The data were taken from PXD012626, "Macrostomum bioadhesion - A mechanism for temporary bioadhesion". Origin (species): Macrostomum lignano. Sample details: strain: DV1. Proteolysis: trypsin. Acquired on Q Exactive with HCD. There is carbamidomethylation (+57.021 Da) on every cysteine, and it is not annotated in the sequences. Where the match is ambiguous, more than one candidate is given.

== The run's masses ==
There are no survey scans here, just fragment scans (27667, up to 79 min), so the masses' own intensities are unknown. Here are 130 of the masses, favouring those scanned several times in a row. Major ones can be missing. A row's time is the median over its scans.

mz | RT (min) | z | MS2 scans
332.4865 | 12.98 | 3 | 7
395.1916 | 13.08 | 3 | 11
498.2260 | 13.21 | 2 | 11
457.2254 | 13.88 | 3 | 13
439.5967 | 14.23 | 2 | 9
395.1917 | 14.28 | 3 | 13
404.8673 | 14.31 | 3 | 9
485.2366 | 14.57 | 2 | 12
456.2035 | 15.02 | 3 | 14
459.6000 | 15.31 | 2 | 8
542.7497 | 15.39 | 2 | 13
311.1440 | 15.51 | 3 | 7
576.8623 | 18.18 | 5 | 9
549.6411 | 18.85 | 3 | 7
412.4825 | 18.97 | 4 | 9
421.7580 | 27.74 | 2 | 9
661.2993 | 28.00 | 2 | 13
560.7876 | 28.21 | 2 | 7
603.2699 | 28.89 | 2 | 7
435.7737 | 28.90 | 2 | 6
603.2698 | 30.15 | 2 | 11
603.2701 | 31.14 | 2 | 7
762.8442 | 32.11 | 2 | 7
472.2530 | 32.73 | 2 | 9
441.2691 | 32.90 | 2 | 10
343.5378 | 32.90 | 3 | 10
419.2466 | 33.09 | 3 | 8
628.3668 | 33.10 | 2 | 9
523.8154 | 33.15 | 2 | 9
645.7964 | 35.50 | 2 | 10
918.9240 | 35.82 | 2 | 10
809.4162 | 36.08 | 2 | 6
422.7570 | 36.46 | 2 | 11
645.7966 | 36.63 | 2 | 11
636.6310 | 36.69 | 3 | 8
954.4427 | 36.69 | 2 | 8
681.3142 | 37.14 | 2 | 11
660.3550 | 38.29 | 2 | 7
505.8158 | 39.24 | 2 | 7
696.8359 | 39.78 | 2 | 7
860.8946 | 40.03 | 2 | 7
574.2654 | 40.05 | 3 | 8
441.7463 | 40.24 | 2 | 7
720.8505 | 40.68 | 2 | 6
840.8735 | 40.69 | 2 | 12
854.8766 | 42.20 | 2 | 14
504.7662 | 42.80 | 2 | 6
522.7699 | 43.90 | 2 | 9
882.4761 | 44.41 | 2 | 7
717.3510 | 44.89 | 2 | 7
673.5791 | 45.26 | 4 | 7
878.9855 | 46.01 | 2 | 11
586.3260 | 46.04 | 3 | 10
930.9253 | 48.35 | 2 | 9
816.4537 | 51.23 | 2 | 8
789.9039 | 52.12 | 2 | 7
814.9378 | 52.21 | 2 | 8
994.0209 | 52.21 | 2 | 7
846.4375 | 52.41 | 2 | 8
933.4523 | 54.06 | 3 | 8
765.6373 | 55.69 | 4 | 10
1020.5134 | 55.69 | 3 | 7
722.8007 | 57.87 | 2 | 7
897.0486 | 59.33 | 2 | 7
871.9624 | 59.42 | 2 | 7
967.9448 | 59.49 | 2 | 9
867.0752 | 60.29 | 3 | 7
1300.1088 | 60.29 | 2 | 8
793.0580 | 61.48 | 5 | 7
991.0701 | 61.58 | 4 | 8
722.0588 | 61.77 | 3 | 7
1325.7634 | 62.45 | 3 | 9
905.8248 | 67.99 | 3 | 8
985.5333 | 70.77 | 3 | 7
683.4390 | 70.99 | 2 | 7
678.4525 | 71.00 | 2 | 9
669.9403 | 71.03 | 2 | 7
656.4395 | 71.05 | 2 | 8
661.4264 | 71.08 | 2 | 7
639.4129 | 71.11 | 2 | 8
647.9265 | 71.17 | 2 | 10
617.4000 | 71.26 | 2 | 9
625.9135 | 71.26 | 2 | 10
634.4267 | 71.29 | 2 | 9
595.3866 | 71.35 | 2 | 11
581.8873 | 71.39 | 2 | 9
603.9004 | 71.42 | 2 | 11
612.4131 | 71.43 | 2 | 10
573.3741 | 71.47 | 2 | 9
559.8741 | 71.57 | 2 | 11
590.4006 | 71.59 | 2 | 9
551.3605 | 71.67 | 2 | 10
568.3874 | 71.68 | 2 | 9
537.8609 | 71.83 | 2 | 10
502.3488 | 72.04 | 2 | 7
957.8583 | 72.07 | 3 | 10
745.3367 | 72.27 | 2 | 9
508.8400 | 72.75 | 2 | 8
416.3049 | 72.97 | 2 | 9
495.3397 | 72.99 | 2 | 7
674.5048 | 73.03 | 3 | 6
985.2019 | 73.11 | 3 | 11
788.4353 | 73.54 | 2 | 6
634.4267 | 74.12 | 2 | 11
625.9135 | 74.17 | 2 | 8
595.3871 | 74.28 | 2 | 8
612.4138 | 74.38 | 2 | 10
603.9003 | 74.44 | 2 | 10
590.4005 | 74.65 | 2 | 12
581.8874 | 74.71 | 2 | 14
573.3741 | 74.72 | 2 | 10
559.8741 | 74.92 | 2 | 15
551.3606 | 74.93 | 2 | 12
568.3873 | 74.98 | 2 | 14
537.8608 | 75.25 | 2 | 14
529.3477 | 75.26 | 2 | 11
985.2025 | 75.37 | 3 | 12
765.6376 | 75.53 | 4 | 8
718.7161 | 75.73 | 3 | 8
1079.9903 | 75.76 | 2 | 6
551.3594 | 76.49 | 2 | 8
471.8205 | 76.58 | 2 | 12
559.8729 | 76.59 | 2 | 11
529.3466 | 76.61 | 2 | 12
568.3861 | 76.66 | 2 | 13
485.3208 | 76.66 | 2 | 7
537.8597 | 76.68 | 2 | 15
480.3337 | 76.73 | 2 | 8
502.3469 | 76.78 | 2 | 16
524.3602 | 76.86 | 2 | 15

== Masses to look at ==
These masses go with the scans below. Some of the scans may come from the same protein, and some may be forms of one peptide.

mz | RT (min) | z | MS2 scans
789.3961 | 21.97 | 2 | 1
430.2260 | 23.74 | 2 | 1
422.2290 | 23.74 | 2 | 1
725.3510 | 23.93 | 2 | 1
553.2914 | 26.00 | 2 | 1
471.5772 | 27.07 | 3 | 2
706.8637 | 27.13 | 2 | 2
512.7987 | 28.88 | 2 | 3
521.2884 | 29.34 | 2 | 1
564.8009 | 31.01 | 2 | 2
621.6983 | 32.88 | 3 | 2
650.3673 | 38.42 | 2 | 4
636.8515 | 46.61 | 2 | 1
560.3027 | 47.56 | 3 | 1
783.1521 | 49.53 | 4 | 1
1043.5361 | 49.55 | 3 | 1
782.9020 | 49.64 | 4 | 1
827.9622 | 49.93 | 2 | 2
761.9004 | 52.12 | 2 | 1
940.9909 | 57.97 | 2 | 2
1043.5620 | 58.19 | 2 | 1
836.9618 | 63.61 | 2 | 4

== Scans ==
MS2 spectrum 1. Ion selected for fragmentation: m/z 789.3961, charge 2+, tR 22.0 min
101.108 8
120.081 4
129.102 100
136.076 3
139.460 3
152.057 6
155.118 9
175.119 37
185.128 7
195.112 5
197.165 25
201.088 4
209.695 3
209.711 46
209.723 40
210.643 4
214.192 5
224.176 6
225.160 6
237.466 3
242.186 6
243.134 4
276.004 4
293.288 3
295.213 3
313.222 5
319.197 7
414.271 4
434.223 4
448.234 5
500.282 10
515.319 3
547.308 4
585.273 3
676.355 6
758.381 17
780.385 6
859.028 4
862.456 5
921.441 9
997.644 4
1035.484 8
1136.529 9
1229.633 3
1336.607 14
Labelled peaks: 175.12 = y1 | 500.28 = y4 | 758.38 = y7 | 921.44 = y8 | 1035.48 = y9 | 1136.53 = y10 | 1336.61 = y12 | 242.19 = b2 | 313.22 = b3 | 224.18 = b2-H2O | 225.16 = b2-NH3 | 295.21 = b3-H2O | 101.11 = a1 | 214.19 = a2 | 780.39 = parent-H2O 2+ | 136.08 = immonium Y
Proposed peptide: KIAETNYGNSPVER
Confidence: confident

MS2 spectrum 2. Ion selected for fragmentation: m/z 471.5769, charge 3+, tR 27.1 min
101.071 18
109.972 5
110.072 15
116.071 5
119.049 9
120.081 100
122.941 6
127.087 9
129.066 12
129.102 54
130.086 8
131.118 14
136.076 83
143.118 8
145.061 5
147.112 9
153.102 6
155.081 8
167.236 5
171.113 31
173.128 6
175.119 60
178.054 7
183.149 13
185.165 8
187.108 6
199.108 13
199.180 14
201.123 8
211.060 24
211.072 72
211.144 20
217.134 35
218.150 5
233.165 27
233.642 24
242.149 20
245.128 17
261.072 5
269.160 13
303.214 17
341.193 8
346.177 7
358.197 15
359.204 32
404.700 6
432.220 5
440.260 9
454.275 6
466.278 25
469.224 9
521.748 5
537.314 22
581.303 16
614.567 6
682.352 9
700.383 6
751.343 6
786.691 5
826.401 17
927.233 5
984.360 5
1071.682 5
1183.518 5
Labelled peaks: 175.12 = y1 | 303.21 = y2 | 466.28 = y3 | 233.64 = y3 2+ | 581.30 = y4 | 682.35 = y5 | 826.40 = y7 | 199.11 = b2 | 346.18 = b3 | 404.70 = y7-H2O 2+ | 469.22 = y8-NH3 2+ | 171.11 = a2 | 101.07 = immonium Q | 120.08 = immonium F | 136.08 = immonium Y
Proposed peptide: TPFLQSGTDYKR
Confidence: confident

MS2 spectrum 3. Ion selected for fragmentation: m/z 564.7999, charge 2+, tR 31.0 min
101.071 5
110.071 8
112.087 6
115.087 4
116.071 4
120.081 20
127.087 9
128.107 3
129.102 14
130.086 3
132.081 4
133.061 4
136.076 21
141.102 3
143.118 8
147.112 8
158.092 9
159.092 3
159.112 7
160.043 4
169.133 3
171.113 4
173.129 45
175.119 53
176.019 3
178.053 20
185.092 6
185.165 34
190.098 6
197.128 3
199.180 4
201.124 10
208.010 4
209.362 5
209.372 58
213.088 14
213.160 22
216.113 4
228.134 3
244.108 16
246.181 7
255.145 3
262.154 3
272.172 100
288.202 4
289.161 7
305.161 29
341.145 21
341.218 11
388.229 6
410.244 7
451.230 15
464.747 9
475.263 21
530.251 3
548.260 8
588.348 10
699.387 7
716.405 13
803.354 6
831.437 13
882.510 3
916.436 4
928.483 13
Labelled peaks: 175.12 = y1 | 289.16 = y3 | 388.23 = y4 | 475.26 = y5 | 588.35 = y6 | 716.41 = y7 | 831.44 = y8 | 928.48 = y9 | 464.75 = y9 2+ | 201.12 = b2 | 158.09 = y1-NH3 | 173.13 = a2 | 341.15 = int PDQ | 101.07 = immonium Q | 112.09 = immonium R-NH3
Proposed peptide: SLPDQLSVGGR
Confidence: probable

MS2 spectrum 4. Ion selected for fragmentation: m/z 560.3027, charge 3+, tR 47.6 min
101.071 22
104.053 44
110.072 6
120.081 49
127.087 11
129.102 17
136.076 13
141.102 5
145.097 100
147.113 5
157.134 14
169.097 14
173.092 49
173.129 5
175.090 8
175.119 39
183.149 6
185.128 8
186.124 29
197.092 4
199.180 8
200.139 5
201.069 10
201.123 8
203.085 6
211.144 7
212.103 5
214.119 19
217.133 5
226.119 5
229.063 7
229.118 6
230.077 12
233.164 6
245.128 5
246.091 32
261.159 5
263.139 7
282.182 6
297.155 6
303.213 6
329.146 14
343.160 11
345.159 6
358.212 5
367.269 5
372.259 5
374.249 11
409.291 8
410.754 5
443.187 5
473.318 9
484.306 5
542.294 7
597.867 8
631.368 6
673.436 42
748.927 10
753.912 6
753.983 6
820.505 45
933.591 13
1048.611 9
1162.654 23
Labelled peaks: 175.12 = y1 | 303.21 = y2 | 374.25 = y3 | 473.32 = y4 | 673.44 = y6 | 820.51 = y7 | 410.75 = y7 2+ | 933.59 = y8 | 1048.61 = y9 | 1162.65 = y10 | 631.37 = y11 2+ | 753.91 = y13 2+ | 173.09 = b2 | 145.10 = a2 | 173.13 = int LS-CO | 175.09 = int AM-CO | 186.12 = int NV-CO | 200.14 = int AK | 201.12 = int LS | 203.09 = int AM | 214.12 = int NV | 229.12 = int DL | 230.08 = int ND | 233.16 = int LF-CO | 246.09 = int MN | 261.16 = int LF | 329.15 = int VND | 343.16 = int NDL | 345.16 = int MNV | 443.19 = int NVND | 104.05 = immonium M | 120.08 = immonium F
Proposed peptide: TAMNVNDLFLSVAKR
Confidence: confident

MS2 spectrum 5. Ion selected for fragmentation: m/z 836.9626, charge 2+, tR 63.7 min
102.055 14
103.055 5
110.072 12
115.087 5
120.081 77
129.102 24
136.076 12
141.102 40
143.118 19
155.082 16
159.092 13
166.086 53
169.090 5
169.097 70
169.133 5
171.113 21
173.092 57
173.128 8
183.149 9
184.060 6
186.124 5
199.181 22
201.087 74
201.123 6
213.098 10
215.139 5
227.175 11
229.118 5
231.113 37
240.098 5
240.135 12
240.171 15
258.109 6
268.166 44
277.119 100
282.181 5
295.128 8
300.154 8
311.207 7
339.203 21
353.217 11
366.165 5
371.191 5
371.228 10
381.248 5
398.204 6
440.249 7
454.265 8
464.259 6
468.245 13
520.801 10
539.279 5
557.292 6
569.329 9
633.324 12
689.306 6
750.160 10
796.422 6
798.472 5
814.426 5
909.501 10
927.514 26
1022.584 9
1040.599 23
Labelled peaks: 166.09 = y1 | 295.13 = y2 | 366.17 = y3 | 633.32 = y6 | 227.18 = b2 | 371.23 = b4 | 798.47 = b9 | 927.51 = b10 | 1040.60 = b11 | 277.12 = y2-H2O | 353.22 = b4-H2O | 909.50 = b10-H2O | 1022.58 = b11-H2O | 199.18 = a2 | 268.17 = int PAV | 282.18 = int LPA | 300.15 = int VAE | 339.20 = int PAVA | 371.19 = int AVAE | 381.25 = int LPAV | 468.25 = int PAVAE | 102.06 = immonium E | 120.08 = immonium F
Proposed peptide: ILGSLTGGVELPAVAEF
Confidence: confident

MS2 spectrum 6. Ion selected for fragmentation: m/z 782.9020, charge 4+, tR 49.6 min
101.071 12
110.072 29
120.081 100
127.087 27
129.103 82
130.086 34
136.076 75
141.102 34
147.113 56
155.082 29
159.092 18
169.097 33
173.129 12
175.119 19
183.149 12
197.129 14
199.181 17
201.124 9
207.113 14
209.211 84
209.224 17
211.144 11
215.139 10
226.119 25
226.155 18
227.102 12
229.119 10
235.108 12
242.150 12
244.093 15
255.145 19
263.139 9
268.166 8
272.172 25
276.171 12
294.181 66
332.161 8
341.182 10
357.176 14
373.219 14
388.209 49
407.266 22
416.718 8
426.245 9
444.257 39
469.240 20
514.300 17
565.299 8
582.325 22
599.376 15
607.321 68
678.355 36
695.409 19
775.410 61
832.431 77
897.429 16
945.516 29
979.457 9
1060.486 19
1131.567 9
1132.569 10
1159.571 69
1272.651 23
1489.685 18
Labelled peaks: 175.12 = y1 | 272.17 = y2 | 373.22 = y3 | 444.26 = y4 | 607.32 = y5 | 678.36 = y6 | 775.41 = y7 | 388.21 = y7 2+ | 832.43 = y8 | 416.72 = y8 2+ | 945.52 = y9 | 235.11 = b2 | 897.43 = b7 | 1060.49 = b8 | 1159.57 = b9 | 1489.69 = b12 | 979.46 = b16 2+ | 255.15 = y2-NH3 | 426.25 = y4-H2O | 207.11 = a2 | 1131.57 = a9 | 127.09 = int GP-CO | 141.10 = int PA-CO | 155.08 = int GP | 169.10 = int PA | 226.12 = int GPA | 226.16 = int PK | 242.15 = int QL | 244.09 = int QD | 263.14 = int YV | 268.17 = int LGP | 332.16 = int PAY | 341.18 = int DPK | 357.18 = int DQL | 469.24 = int QDPK | 582.33 = int PKDQL | 695.41 = int PKDQLL | 101.07 = immonium Q | 120.08 = immonium F | 136.08 = immonium Y | 1132.57 = a9 M+1
Proposed peptide: AYLRDFMYVSQDPKDQLLLGPAYATPR
Confidence: confident

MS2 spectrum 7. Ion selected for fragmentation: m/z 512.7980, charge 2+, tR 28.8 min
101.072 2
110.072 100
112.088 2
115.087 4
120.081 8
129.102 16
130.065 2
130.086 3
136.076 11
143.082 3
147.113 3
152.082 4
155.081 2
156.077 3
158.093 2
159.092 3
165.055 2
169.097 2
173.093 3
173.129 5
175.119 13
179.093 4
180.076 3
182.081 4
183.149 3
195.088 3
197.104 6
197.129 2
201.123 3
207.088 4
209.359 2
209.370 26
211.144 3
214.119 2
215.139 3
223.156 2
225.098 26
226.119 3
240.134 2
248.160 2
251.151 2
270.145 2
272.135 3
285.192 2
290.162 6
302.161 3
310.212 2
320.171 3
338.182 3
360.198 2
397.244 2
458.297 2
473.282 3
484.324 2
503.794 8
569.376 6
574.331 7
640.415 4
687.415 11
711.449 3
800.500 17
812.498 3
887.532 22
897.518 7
Labelled peaks: 175.12 = y1 | 360.20 = y3 | 473.28 = y4 | 574.33 = y5 | 687.42 = y6 | 800.50 = y7 | 887.53 = y8 | 225.10 = b2 | 338.18 = b3 | 158.09 = y1-NH3 | 272.14 = y2-NH3 | 207.09 = b2-H2O | 320.17 = b3-H2O | 197.10 = a2 | 503.79 = parent-H2O 2+ | 173.13 = int SL-CO | 197.13 = int LT-H2O | 201.12 = int SL | 215.14 = int LT | 110.07 = immonium H | 112.09 = immonium R-NH3
Proposed peptide: HSLLTLANR
Confidence: confident

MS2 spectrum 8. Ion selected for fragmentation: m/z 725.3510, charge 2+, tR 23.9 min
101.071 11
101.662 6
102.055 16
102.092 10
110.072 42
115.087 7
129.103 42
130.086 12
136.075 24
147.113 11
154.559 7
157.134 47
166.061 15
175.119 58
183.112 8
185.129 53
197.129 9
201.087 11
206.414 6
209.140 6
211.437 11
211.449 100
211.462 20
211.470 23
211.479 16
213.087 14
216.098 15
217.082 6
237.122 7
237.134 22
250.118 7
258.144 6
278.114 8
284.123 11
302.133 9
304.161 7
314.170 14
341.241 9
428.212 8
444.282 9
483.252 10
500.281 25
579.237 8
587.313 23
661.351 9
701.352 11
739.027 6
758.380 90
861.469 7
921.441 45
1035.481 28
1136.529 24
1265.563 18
Compared with scan 1, the neutral mass is about 128.09 Da lighter. Recurring here: that scan's y1, y4, y7, y8, y9 and y10. Moved by the same mass: scan 1's b3 to 185.13 (b2 here).
Labelled peaks: 175.12 = y1 | 304.16 = y2 | 500.28 = y4 | 587.31 = y5 | 701.35 = y6 | 758.38 = y7 | 921.44 = y8 | 1035.48 = y9 | 1136.53 = y10 | 1265.56 = y11 | 185.13 = b2 | 314.17 = b3 | 483.25 = y4-NH3 | 157.13 = a2 | 197.13 = int PV | 201.09 = int AE | 216.10 = int TN | 250.12 = int NY-CO | 278.11 = int NY | 284.12 = int AET-H2O | 302.13 = int AET | 102.06 = immonium E | 136.08 = immonium Y
Proposed peptide: IAETNYGNSPVER
Confidence: confident

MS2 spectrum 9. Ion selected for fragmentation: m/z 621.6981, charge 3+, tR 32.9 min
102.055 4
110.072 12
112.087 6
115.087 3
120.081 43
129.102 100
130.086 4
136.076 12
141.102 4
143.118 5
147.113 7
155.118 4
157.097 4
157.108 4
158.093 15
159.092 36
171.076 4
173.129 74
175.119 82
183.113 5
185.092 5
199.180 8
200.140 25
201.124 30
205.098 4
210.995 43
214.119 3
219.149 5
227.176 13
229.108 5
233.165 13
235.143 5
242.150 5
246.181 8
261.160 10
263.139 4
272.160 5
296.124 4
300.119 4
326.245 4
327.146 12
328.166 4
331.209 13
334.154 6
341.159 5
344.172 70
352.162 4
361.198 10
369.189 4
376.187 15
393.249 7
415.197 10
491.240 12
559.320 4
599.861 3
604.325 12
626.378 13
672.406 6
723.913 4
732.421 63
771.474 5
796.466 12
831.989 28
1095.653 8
Labelled peaks: 175.12 = y1 | 331.21 = y3 | 559.32 = y5 | 672.41 = y6 | 771.47 = y7 | 1095.65 = y10 | 626.38 = y11 2+ | 732.42 = y13 2+ | 796.47 = y14 2+ | 831.99 = y15 2+ | 201.12 = b2 | 272.16 = b3 | 157.11 = y1-H2O | 158.09 = y1-NH3 | 723.91 = y13-NH3 2+ | 183.11 = b2-H2O | 173.13 = a2 | 326.25 = int IVL | 369.19 = int PDR | 102.06 = immonium E | 112.09 = immonium R-NH3
Proposed peptide: SLAKPDRPNIVLVEGVR
Confidence: confident

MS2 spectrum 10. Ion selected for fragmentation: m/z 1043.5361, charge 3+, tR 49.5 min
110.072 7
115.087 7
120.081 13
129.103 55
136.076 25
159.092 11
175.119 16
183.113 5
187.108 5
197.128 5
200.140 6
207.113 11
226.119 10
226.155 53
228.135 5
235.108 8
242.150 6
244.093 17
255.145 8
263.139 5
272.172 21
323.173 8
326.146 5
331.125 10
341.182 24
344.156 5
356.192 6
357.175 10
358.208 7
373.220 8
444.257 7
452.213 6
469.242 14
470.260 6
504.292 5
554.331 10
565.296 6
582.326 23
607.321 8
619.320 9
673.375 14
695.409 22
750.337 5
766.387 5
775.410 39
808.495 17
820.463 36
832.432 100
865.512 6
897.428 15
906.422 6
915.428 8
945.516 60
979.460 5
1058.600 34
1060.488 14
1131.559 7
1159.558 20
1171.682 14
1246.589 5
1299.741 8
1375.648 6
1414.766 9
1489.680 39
The same neutral mass as scan 6, in a different charge state and at about the same time. The peaks in common include scan 6's y1, y2, y3, y4, y5, y7, y8 and y9.
Labelled peaks: 175.12 = y1 | 272.17 = y2 | 373.22 = y3 | 444.26 = y4 | 607.32 = y5 | 775.41 = y7 | 832.43 = y8 | 945.52 = y9 | 1058.60 = y10 | 1171.68 = y11 | 1299.74 = y12 | 1414.77 = y13 | 820.46 = y15 2+ | 235.11 = b2 | 504.29 = b4 | 619.32 = b5 | 766.39 = b6 | 897.43 = b7 | 1060.49 = b8 | 1159.56 = b9 | 1246.59 = b10 | 1489.68 = b12 | 915.43 = b15 2+ | 979.46 = b16 2+ | 255.15 = y2-NH3 | 356.19 = y3-NH3 | 906.42 = b15-H2O 2+ | 207.11 = a2 | 1131.56 = a9 | 187.11 = int VS | 226.12 = int GPA | 226.16 = int PK | 242.15 = int QL | 244.09 = int QD | 263.14 = int YV | 331.13 = int SQD | 341.18 = int DPK | 357.18 = int DQL | 469.24 = int QDPK | 470.26 = int DQLL | 582.33 = int PKDQL | 695.41 = int PKDQLL | 120.08 = immonium F | 136.08 = immonium Y
Proposed peptide: AYLRDFMYVSQDPKDQLLLGPAYATPR
Confidence: confident

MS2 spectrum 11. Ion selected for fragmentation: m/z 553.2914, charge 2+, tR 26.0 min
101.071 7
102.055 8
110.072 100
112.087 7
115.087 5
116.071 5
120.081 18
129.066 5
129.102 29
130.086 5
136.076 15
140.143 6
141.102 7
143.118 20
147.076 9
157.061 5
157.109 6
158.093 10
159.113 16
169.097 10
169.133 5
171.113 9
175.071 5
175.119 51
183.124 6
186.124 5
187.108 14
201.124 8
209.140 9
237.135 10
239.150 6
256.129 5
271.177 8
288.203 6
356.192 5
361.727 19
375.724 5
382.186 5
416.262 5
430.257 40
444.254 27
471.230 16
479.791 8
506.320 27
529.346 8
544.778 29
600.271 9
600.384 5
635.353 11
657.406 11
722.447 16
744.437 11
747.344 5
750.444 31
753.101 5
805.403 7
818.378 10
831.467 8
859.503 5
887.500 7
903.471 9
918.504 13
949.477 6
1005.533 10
Labelled peaks: 175.12 = y1 | 288.20 = y2 | 635.35 = y5 | 949.48 = y8 | 471.23 = b4 | 600.27 = b5 | 747.34 = b6 | 818.38 = b7 | 157.11 = y1-H2O | 158.09 = y1-NH3 | 271.18 = y2-NH3 | 544.78 = parent-NH3 2+ | 101.07 = immonium Q | 102.06 = immonium E | 112.09 = immonium R-NH3 | 120.08 = immonium F
Proposed peptide: RAQDEFALR
Confidence: confident

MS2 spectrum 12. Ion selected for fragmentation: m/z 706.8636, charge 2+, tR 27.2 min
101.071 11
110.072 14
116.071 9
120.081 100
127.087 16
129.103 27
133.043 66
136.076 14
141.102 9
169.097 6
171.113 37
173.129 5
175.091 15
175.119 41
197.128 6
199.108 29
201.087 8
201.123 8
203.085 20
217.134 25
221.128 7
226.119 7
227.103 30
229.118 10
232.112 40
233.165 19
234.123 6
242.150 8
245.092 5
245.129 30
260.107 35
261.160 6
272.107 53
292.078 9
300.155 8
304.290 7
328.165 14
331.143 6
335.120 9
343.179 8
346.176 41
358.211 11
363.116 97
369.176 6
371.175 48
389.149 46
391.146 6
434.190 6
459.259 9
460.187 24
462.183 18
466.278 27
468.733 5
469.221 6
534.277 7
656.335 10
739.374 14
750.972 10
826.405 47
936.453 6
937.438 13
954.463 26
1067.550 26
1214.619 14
The same neutral mass as scan 2, in a different charge state and at about the same time. The peaks in common include scan 2's b2, b3, y1, y3 and y7.
Labelled peaks: 175.12 = y1 | 466.28 = y3 | 739.37 = y6 | 826.41 = y7 | 954.46 = y8 | 1067.55 = y9 | 534.28 = y9 2+ | 1214.62 = y10 | 656.34 = y11 2+ | 199.11 = b2 | 346.18 = b3 | 459.26 = b4 | 936.45 = y8-H2O | 937.44 = y8-NH3 | 468.73 = y8-H2O 2+ | 469.22 = y8-NH3 2+ | 328.17 = b3-H2O | 171.11 = a2 | 358.21 = int PFL | 101.07 = immonium Q | 120.08 = immonium F | 136.08 = immonium Y
Proposed peptide: TPFLQSGTDYKR
Confidence: confident

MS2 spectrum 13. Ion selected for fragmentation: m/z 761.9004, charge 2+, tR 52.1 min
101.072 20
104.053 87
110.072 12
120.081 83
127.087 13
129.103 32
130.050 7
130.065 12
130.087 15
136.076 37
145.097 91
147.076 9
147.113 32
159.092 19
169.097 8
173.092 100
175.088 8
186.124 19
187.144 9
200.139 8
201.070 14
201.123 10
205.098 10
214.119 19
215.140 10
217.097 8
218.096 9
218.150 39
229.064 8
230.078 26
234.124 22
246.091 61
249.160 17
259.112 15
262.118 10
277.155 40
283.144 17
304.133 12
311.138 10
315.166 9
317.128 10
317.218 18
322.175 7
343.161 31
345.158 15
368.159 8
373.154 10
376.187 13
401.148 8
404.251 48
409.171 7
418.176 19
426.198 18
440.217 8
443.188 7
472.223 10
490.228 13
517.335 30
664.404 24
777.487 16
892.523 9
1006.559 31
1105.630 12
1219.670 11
Compared with scan 4, the neutral mass is about 156.10 Da lighter. Recurring here: that scan's b2. Shifted by that mass: scan 4's y2 to 147.11 (y1 here), y3 to 218.15 (y2 here), y4 to 317.22 (y3 here), y6 to 517.34 (y5 here), y7 to 664.40 (y6 here).
Labelled peaks: 147.11 = y1 | 218.15 = y2 | 317.22 = y3 | 404.25 = y4 | 517.34 = y5 | 664.40 = y6 | 777.49 = y7 | 892.52 = y8 | 1006.56 = y9 | 1105.63 = y10 | 1219.67 = y11 | 173.09 = b2 | 304.13 = b3 | 418.18 = b4 | 129.10 = y1-H2O | 130.09 = y1-NH3 | 200.14 = y2-H2O | 201.12 = y2-NH3 | 401.15 = b4-NH3 | 145.10 = a2 | 186.12 = int NV-CO | 214.12 = int NV | 218.10 = int MN-CO | 230.08 = int ND | 246.09 = int MN | 317.13 = int AMN | 343.16 = int NDL | 345.16 = int MNV | 376.19 = int DLF | 443.19 = int NVND | 490.23 = int NDLF | 104.05 = immonium M | 120.08 = immonium F
Proposed peptide: TAMNVNDLFLSVAK
Confidence: confident

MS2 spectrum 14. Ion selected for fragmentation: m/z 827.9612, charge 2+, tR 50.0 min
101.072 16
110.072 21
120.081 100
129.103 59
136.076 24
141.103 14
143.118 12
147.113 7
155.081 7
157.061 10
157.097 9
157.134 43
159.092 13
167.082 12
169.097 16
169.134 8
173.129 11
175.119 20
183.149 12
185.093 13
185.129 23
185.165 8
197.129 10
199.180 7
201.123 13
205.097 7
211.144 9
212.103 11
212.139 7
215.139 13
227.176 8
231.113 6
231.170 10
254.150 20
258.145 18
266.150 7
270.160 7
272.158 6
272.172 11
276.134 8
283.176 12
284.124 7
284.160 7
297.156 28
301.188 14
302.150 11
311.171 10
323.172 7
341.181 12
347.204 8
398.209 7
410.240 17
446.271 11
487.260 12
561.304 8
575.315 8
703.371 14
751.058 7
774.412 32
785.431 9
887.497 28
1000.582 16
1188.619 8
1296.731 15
Labelled peaks: 175.12 = y1 | 347.20 = y3 | 446.27 = y4 | 575.32 = y5 | 703.37 = y6 | 774.41 = y7 | 887.50 = y8 | 1000.58 = y9 | 1296.73 = y12 | 185.13 = b2 | 272.16 = b3 | 254.15 = b3-H2O | 341.18 = b4-H2O | 157.13 = a2 | 297.16 = int PAQ | 410.24 = int PAQL | 101.07 = immonium Q
Proposed peptide: ALSSPAQLLAQEVATR
Confidence: confident

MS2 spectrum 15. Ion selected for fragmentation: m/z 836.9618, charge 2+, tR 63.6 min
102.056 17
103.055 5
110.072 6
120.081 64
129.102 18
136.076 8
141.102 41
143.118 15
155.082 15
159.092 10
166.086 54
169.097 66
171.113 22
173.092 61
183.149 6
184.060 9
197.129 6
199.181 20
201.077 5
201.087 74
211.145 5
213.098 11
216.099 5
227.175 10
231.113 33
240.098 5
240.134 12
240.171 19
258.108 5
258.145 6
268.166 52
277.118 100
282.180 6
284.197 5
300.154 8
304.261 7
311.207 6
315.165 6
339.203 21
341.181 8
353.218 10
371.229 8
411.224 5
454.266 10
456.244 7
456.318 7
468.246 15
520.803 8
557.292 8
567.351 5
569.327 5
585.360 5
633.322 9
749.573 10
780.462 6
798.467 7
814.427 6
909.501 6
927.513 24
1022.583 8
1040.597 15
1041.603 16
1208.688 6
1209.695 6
Same precursor as scan 5 and at about the same time. Shared peaks include that scan's b2, b4, b9, b10, b11, y1 and y6.
Labelled peaks: 166.09 = y1 | 633.32 = y6 | 227.18 = b2 | 284.20 = b3 | 371.23 = b4 | 585.36 = b6 | 798.47 = b9 | 927.51 = b10 | 1040.60 = b11 | 1208.69 = b13 | 277.12 = y2-H2O | 353.22 = b4-H2O | 567.35 = b6-H2O | 780.46 = b9-H2O | 909.50 = b10-H2O | 1022.58 = b11-H2O | 199.18 = a2 | 216.10 = int TGG | 240.13 = int LGS-H2O | 258.15 = int LGS | 268.17 = int PAV | 282.18 = int LPA | 300.15 = int VAE | 315.17 = int TGGV | 339.20 = int PAVA | 411.22 = int ELPA | 468.25 = int PAVAE | 102.06 = immonium E | 120.08 = immonium F | 1041.60 = b11 M+1 | 1209.70 = b13 M+1
Proposed peptide: ILGSLTGGVELPAVAEF
Confidence: confident

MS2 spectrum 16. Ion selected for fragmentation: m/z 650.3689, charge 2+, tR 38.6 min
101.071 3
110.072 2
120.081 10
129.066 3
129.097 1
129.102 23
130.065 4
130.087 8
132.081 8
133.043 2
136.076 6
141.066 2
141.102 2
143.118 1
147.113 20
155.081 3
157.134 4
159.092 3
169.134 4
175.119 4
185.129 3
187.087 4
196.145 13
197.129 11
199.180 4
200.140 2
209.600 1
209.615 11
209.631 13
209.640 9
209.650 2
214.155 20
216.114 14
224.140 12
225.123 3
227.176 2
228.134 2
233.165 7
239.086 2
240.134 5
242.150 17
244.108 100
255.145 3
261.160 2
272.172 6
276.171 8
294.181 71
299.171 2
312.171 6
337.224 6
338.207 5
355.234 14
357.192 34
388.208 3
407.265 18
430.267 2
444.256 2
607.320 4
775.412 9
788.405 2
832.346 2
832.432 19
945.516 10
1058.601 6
Compared with scan 6, this peptide measures about 1828.86 Da lighter. The peaks in common include that scan's y1, y2, y4, y5, y7, y7 2+, y8 and y9.
Labelled peaks: 175.12 = y1 | 272.17 = y2 | 444.26 = y4 | 607.32 = y5 | 775.41 = y7 | 388.21 = y7 2+ | 832.43 = y8 | 945.52 = y9 | 1058.60 = y10 | 242.15 = b2 | 355.23 = b3 | 255.15 = y2-NH3 | 224.14 = b2-H2O | 225.12 = b2-NH3 | 337.22 = b3-H2O | 338.21 = b3-NH3 | 101.07 = a1 | 214.16 = a2 | 136.08 = immonium Y
Proposed peptide: QLLLGPAYATPR
Confidence: probable

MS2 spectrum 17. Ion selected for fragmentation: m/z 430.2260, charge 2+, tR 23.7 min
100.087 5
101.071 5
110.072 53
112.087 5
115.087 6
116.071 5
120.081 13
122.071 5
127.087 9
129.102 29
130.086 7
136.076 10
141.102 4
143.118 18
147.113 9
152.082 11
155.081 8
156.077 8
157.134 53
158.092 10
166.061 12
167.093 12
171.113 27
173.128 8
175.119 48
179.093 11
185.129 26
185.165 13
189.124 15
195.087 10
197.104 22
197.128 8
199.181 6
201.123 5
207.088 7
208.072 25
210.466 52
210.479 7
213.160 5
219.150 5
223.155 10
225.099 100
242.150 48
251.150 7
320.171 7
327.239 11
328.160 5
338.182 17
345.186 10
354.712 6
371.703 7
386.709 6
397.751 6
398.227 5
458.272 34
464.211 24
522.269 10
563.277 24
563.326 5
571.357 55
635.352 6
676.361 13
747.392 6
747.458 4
Labelled peaks: 175.12 = y1 | 522.27 = y4 | 635.35 = y5 | 386.71 = y6 2+ | 225.10 = b2 | 338.18 = b3 | 158.09 = y1-NH3 | 345.19 = y3-CH4SO | 458.27 = y4-CH4SO | 571.36 = y5-CH4SO | 354.71 = y6-CH4SO 2+ | 207.09 = b2-H2O | 320.17 = b3-H2O | 197.10 = a2 | 398.23 = parent-CH4SO 2+ | 110.07 = immonium H | 112.09 = immonium R-NH3
Proposed peptide: SHLLSM(+15.99)R
Confidence: probable

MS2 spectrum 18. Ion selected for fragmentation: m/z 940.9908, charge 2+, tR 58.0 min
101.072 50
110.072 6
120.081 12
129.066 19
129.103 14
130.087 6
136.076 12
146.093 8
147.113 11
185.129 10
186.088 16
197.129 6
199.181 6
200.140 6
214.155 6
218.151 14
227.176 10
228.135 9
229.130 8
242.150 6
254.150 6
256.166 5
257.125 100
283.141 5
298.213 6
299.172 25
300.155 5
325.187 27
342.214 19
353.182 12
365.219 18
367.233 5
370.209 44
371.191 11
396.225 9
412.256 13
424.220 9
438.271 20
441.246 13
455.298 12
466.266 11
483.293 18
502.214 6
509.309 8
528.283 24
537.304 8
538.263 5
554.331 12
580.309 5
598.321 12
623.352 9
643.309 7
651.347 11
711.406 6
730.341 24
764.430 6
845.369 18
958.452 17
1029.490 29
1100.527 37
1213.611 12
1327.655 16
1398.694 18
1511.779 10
Labelled peaks: 147.11 = y1 | 218.15 = y2 | 365.22 = y3 | 528.28 = y4 | 643.31 = y5 | 730.34 = y6 | 845.37 = y7 | 958.45 = y8 | 1029.49 = y9 | 1100.53 = y10 | 1213.61 = y11 | 1327.66 = y12 | 1398.69 = y13 | 1511.78 = y14 | 129.07 = b2 | 257.13 = b3 | 370.21 = b4 | 483.29 = b5 | 554.33 = b6 | 129.10 = y1-H2O | 130.09 = y1-NH3 | 200.14 = y2-H2O | 353.18 = b4-NH3 | 466.27 = b5-NH3 | 537.30 = b6-NH3 | 651.35 = b7-NH3 | 764.43 = b8-NH3 | 101.07 = a2 | 229.13 = a3 | 342.21 = a4 | 455.30 = a5 | 185.13 = int LA | 186.09 = int GQ | 199.18 = int IL-CO | 214.16 = int QI-CO | 227.18 = int IL | 228.14 = int NL | 242.15 = int QI | 256.17 = int LAA | 298.21 = int ILA | 299.17 = int GQI | 300.16 = int ALD | 371.19 = int AALD | 412.26 = int GQIL | 120.08 = immonium F | 136.08 = immonium Y
Proposed peptide: AGQILANLAALDSDYFAK
Confidence: confident

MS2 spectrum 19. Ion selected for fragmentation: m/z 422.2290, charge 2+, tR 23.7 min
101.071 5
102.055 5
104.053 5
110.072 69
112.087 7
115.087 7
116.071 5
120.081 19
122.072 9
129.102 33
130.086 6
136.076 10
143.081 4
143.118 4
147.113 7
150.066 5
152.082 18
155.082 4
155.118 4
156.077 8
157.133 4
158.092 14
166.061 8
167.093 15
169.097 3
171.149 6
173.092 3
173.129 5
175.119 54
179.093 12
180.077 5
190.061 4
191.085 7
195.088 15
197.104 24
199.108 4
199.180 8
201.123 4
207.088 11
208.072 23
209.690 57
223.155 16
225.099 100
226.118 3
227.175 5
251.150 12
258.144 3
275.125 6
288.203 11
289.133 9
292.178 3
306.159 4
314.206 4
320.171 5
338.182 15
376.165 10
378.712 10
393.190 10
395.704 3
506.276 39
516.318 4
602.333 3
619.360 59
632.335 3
Against scan 17, this peptide measures about 15.99 Da lighter. Recurring here: that scan's b2, b3 and y1. Moved by the same mass, divided by the ion's charge: that scan's y4 to 506.28, y5 to 619.36, y6 2+ to 378.71.
Labelled peaks: 175.12 = y1 | 306.16 = y2 | 393.19 = y3 | 506.28 = y4 | 619.36 = y5 | 378.71 = y6 2+ | 225.10 = b2 | 338.18 = b3 | 158.09 = y1-NH3 | 289.13 = y2-NH3 | 376.17 = y3-NH3 | 602.33 = y5-NH3 | 207.09 = b2-H2O | 320.17 = b3-H2O | 197.10 = a2 | 173.13 = int LS-CO | 199.18 = int LL-CO | 201.12 = int LS | 223.16 = int HL-CO | 227.18 = int LL | 251.15 = int HL | 314.21 = int LLS | 104.05 = immonium M | 110.07 = immonium H | 112.09 = immonium R-NH3
Proposed peptide: SHLLSMR
Confidence: confident

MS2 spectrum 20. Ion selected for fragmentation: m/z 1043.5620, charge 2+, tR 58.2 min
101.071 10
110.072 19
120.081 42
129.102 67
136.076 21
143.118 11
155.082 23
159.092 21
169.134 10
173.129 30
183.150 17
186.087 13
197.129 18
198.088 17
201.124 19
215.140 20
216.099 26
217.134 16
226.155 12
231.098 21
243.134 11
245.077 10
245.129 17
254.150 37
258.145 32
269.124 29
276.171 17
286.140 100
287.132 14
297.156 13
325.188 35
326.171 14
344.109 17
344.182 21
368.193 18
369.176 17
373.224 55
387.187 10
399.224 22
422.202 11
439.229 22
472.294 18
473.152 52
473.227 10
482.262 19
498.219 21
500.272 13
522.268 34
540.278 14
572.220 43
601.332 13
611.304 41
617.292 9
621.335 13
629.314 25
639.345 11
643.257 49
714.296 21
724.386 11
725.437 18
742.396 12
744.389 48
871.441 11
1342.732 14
Labelled peaks: 744.39 = y8 | 286.14 = b3 | 399.22 = b4 | 500.27 = b5 | 629.31 = b6 | 742.40 = b7 | 871.44 = b8 | 1342.73 = b12 | 482.26 = b5-H2O | 611.30 = b6-H2O | 724.39 = b7-H2O | 258.15 = a3 | 254.15 = int VPG | 325.19 = int PGVA | 326.17 = int LTE-H2O | 344.18 = int LTE | 373.22 = int PFK | 439.23 = int PGVAN | 472.29 = int PFKV | 473.23 = int TEIE | 540.28 = int PGVANT | 120.08 = immonium F
Proposed peptide: DGLLTEIEPFKVPGVANTVS
Confidence: probable

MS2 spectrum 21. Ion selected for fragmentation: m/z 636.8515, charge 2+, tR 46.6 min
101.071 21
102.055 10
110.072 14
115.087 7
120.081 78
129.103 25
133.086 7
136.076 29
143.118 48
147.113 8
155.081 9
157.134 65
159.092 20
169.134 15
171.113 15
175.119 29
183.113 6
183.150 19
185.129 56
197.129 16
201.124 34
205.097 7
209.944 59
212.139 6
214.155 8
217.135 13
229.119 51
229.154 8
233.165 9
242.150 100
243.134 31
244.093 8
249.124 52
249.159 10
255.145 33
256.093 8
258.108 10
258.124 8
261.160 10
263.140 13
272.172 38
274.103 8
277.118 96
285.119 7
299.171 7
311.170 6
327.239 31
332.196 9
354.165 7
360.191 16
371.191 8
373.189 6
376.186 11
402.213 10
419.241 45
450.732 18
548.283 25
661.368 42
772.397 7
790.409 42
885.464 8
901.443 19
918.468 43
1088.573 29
Labelled peaks: 175.12 = y1 | 272.17 = y2 | 419.24 = y3 | 548.28 = y4 | 661.37 = y5 | 790.41 = y6 | 918.47 = y7 | 1088.57 = y9 | 185.13 = b2 | 242.15 = b3 | 255.15 = y2-NH3 | 402.21 = y3-NH3 | 772.40 = y6-H2O | 901.44 = y7-NH3 | 450.73 = y7-H2O 2+ | 157.13 = a2 | 214.16 = a3 | 143.12 = int GL-CO | 171.11 = int GL | 243.13 = int EL | 249.12 = int EF-CO | 258.11 = int QE | 277.12 = int EF | 299.17 = int GLQ | 371.19 = int LQE | 101.07 = immonium Q | 102.06 = immonium E | 120.08 = immonium F
Proposed peptide: LAGLQELEFPR
Confidence: confident

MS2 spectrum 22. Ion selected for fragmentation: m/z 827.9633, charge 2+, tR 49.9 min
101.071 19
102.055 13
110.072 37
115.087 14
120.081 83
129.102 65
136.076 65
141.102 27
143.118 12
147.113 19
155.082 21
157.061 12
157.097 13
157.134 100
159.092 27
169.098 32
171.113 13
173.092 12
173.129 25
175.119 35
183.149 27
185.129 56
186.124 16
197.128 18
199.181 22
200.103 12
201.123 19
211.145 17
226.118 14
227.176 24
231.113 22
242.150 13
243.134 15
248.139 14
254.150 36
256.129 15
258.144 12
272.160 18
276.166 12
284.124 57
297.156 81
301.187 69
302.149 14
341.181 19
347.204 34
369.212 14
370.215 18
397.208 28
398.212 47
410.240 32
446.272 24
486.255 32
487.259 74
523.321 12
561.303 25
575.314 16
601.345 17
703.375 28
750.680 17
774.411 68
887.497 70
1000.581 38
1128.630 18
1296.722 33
Same precursor as scan 14 and at about the same time. Recurring here: scan 14's y3, y4, y5, y6, y7, y8, y9 and y12.
Labelled peaks: 175.12 = y1 | 276.17 = y2 | 347.20 = y3 | 446.27 = y4 | 575.31 = y5 | 703.38 = y6 | 774.41 = y7 | 887.50 = y8 | 1000.58 = y9 | 1128.63 = y10 | 1296.72 = y12 | 185.13 = b2 | 272.16 = b3 | 254.15 = b3-H2O | 341.18 = b4-H2O | 157.13 = a2 | 256.13 = int SPA | 297.16 = int PAQ | 410.24 = int PAQL | 523.32 = int PAQLL | 101.07 = immonium Q | 102.06 = immonium E
Proposed peptide: ALSSPAQLLAQEVATR
Confidence: confident

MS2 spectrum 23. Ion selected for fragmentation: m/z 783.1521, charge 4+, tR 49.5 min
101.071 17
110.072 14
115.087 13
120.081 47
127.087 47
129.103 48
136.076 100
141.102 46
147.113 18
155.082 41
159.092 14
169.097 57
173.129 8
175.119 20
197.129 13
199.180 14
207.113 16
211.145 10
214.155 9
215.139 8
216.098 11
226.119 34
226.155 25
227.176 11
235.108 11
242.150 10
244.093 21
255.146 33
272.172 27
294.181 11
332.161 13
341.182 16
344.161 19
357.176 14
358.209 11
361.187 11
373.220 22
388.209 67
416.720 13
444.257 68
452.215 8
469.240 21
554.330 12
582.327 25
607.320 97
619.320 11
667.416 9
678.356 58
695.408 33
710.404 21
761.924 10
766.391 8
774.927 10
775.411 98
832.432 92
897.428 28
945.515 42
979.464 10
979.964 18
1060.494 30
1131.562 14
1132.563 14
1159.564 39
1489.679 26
Labelled peaks: 175.12 = y1 | 272.17 = y2 | 373.22 = y3 | 444.26 = y4 | 607.32 = y5 | 678.36 = y6 | 775.41 = y7 | 388.21 = y7 2+ | 832.43 = y8 | 416.72 = y8 2+ | 945.52 = y9 | 235.11 = b2 | 619.32 = b5 | 766.39 = b6 | 897.43 = b7 | 1060.49 = b8 | 1159.56 = b9 | 1489.68 = b12 | 979.46 = b16 2+ | 255.15 = y2-NH3 | 207.11 = a2 | 1131.56 = a9 | 127.09 = int GP-CO | 141.10 = int PA-CO | 155.08 = int GP | 169.10 = int PA | 199.18 = int LL-CO | 214.16 = int QL-CO | 216.10 = int SQ | 226.12 = int GPA | 226.16 = int PK | 227.18 = int LL | 242.15 = int QL | 244.09 = int QD | 332.16 = int PAY | 341.18 = int DPK | 357.18 = int DQL | 469.24 = int QDPK | 582.33 = int PKDQL | 695.41 = int PKDQLL | 101.07 = immonium Q | 120.08 = immonium F | 136.08 = immonium Y | 979.96 = b16 2+ M+1 | 1132.56 = a9 M+1
Proposed peptide: AYLRDFMYVSQDPKDQLLLGPAYATPR at M+1
Confidence: confident

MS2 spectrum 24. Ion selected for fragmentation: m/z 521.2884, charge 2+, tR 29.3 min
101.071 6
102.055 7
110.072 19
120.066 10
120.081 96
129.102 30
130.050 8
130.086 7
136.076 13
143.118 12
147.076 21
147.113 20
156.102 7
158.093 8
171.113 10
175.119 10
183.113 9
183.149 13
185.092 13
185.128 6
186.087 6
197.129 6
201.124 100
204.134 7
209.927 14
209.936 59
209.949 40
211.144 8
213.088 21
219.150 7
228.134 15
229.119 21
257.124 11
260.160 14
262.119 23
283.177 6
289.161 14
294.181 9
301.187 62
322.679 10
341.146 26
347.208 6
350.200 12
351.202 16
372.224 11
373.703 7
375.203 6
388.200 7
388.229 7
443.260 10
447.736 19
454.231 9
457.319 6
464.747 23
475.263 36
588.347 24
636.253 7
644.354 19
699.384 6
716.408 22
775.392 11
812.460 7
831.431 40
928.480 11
Compared with scan 3, this peptide measures about 87.02 Da lighter. Shared peaks include that scan's y3, y4, y5, y6, y7, y8, y9 and y9 2+.
Labelled peaks: 175.12 = y1 | 289.16 = y3 | 388.23 = y4 | 475.26 = y5 | 588.35 = y6 | 716.41 = y7 | 831.43 = y8 | 928.48 = y9 | 464.75 = y9 2+ | 211.14 = b2 | 454.23 = b4 | 158.09 = y1-NH3 | 699.38 = y7-NH3 | 183.15 = a2 | 341.15 = int PDQ | 101.07 = immonium Q
Proposed peptide: LPDQLSVGGR
Confidence: confident

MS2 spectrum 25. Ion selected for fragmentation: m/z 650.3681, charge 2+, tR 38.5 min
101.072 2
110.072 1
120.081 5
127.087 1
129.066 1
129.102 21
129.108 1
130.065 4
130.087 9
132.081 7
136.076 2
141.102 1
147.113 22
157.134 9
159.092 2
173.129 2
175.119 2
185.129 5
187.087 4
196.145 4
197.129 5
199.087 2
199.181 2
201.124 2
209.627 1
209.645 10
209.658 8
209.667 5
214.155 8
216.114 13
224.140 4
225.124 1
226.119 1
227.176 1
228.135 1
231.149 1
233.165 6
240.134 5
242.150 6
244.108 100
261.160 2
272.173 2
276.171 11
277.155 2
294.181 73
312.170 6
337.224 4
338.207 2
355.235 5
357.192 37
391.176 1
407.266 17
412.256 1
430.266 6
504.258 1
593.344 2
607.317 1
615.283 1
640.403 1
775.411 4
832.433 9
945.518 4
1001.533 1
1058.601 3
The same precursor as scan 16 and at about the same time. Shared peaks include that scan's b3, y1, y2, y5, y7, y8, y9 and y10.
Labelled peaks: 175.12 = y1 | 272.17 = y2 | 607.32 = y5 | 775.41 = y7 | 832.43 = y8 | 945.52 = y9 | 1058.60 = y10 | 242.15 = b2 | 355.24 = b3 | 224.14 = b2-H2O | 225.12 = b2-NH3 | 337.22 = b3-H2O | 338.21 = b3-NH3 | 101.07 = a1 | 214.16 = a2 | 136.08 = immonium Y
Proposed peptide: QLLLGPAYATPR
Confidence: likely

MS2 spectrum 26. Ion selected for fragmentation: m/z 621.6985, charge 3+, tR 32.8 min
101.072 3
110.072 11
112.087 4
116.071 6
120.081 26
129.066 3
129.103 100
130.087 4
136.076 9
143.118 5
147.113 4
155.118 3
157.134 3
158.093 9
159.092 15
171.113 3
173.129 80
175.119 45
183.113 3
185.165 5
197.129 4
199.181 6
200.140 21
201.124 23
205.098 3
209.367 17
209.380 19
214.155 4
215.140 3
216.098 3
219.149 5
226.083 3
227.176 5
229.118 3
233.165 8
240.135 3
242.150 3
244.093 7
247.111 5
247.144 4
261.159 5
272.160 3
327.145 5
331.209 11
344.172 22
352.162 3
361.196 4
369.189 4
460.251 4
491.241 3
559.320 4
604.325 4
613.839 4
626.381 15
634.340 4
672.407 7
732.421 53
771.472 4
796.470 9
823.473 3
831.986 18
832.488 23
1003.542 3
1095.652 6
The same precursor as scan 9 and at about the same time. The peaks in common include scan 9's y5, y6, y7, y10, y11 2+, y13 2+, y14 2+ and y15 2+.
Labelled peaks: 175.12 = y1 | 331.21 = y3 | 460.25 = y4 | 559.32 = y5 | 672.41 = y6 | 771.47 = y7 | 1095.65 = y10 | 626.38 = y11 2+ | 732.42 = y13 2+ | 796.47 = y14 2+ | 831.99 = y15 2+ | 201.12 = b2 | 272.16 = b3 | 158.09 = y1-NH3 | 823.47 = y15-NH3 2+ | 183.11 = b2-H2O | 173.13 = a2 | 200.14 = int AK | 229.12 = int VE | 369.19 = int PDR | 112.09 = immonium R-NH3 | 832.49 = y15 2+ M+1
Proposed peptide: SLAKPDRPNIVLVEGVR
Confidence: confident

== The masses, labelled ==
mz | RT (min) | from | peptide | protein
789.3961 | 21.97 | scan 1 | KIAETNYGNSPVER | Secreted protein (A0A1I8I3R7)
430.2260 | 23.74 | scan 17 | SHLLSM(+15.99)R | acetyl-CoA C-acyltransferase (A0A267DFU4)
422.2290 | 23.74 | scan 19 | SHLLSMR | acetyl-CoA C-acyltransferase (A0A267DFU4)
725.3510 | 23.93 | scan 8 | IAETNYGNSPVER | Secreted protein (A0A1I8I3R7)
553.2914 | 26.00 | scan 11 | RAQDEFALR | acetyl-CoA C-acyltransferase (A0A267DFU4)
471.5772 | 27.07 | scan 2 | TPFLQSGTDYKR | acetyl-CoA C-acyltransferase (A0A267DFU4)
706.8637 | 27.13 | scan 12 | TPFLQSGTDYKR | acetyl-CoA C-acyltransferase (A0A267DFU4)
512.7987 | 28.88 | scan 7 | HSLLTLANR | acetyl-CoA C-acyltransferase (A0A267DFU4)
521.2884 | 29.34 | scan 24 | LPDQLSVGGR | acetyl-CoA C-acyltransferase (A0A267DFU4)
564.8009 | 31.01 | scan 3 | SLPDQLSVGGR | acetyl-CoA C-acyltransferase (A0A267DFU4)
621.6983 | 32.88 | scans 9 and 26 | SLAKPDRPNIVLVEGVR | acetyl-CoA C-acyltransferase (A0A267DFU4)
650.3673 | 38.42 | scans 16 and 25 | QLLLGPAYATPR | acetyl-CoA C-acyltransferase (A0A267DFU4)
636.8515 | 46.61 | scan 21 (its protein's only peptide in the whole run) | LAGLQELEFPR | Uncharacterized protein (A0A267EX42) (rests on one peptide)
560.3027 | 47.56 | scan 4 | TAMNVNDLFLSVAKR | VWFA domain-containing protein (A0A1I8JRM3)
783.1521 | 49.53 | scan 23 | AYLRDFMYVSQDPKDQLLLGPAYATPR at M+1 | acetyl-CoA C-acyltransferase (A0A267DFU4)
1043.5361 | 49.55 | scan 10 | AYLRDFMYVSQDPKDQLLLGPAYATPR | acetyl-CoA C-acyltransferase (A0A267DFU4)
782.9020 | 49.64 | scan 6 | AYLRDFMYVSQDPKDQLLLGPAYATPR | acetyl-CoA C-acyltransferase (A0A267DFU4)
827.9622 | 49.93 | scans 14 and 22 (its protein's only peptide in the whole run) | ALSSPAQLLAQEVATR | Cytosolic Fe-S cluster assembly factor NUBP2 homolog (A0A1I8J2N3) (rests on one peptide)
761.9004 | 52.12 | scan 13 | TAMNVNDLFLSVAK | VWFA domain-containing protein (A0A1I8JRM3)
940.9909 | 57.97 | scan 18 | AGQILANLAALDSDYFAK | acetyl-CoA C-acyltransferase (A0A267DFU4)
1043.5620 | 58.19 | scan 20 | DGLLTEIEPFKVPGVANTVS | acetyl-CoA C-acyltransferase (A0A267DFU4)
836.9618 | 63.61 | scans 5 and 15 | ILGSLTGGVELPAVAEF | acetyl-CoA C-acyltransferase (A0A267DFU4)

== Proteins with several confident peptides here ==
- Scans 1 and 8: 2 peptides of Secreted protein (A0A1I8I3R7). These scans cover residues 132-145 of its 202 residues.
- Scans 2, 3, 5, 6, 7, 9, 10, 11, 12, 15, 16, 17, 18, 19, 20, 23, 24 and 26: 12 peptides of acetyl-CoA C-acyltransferase (BOX15_Mlig020026g3, A0A267DFU4). These scans cover residues 46-74, 83-91, 182-188, 192-219, 241-249, 260-279, 338-364 and 386-403 of its 478 residues. Scan 25 may belong here too.
- Scans 4 and 13: 2 peptides of VWFA domain-containing protein (A0A1I8JRM3). These scans cover residues 87-101 of its 377 residues.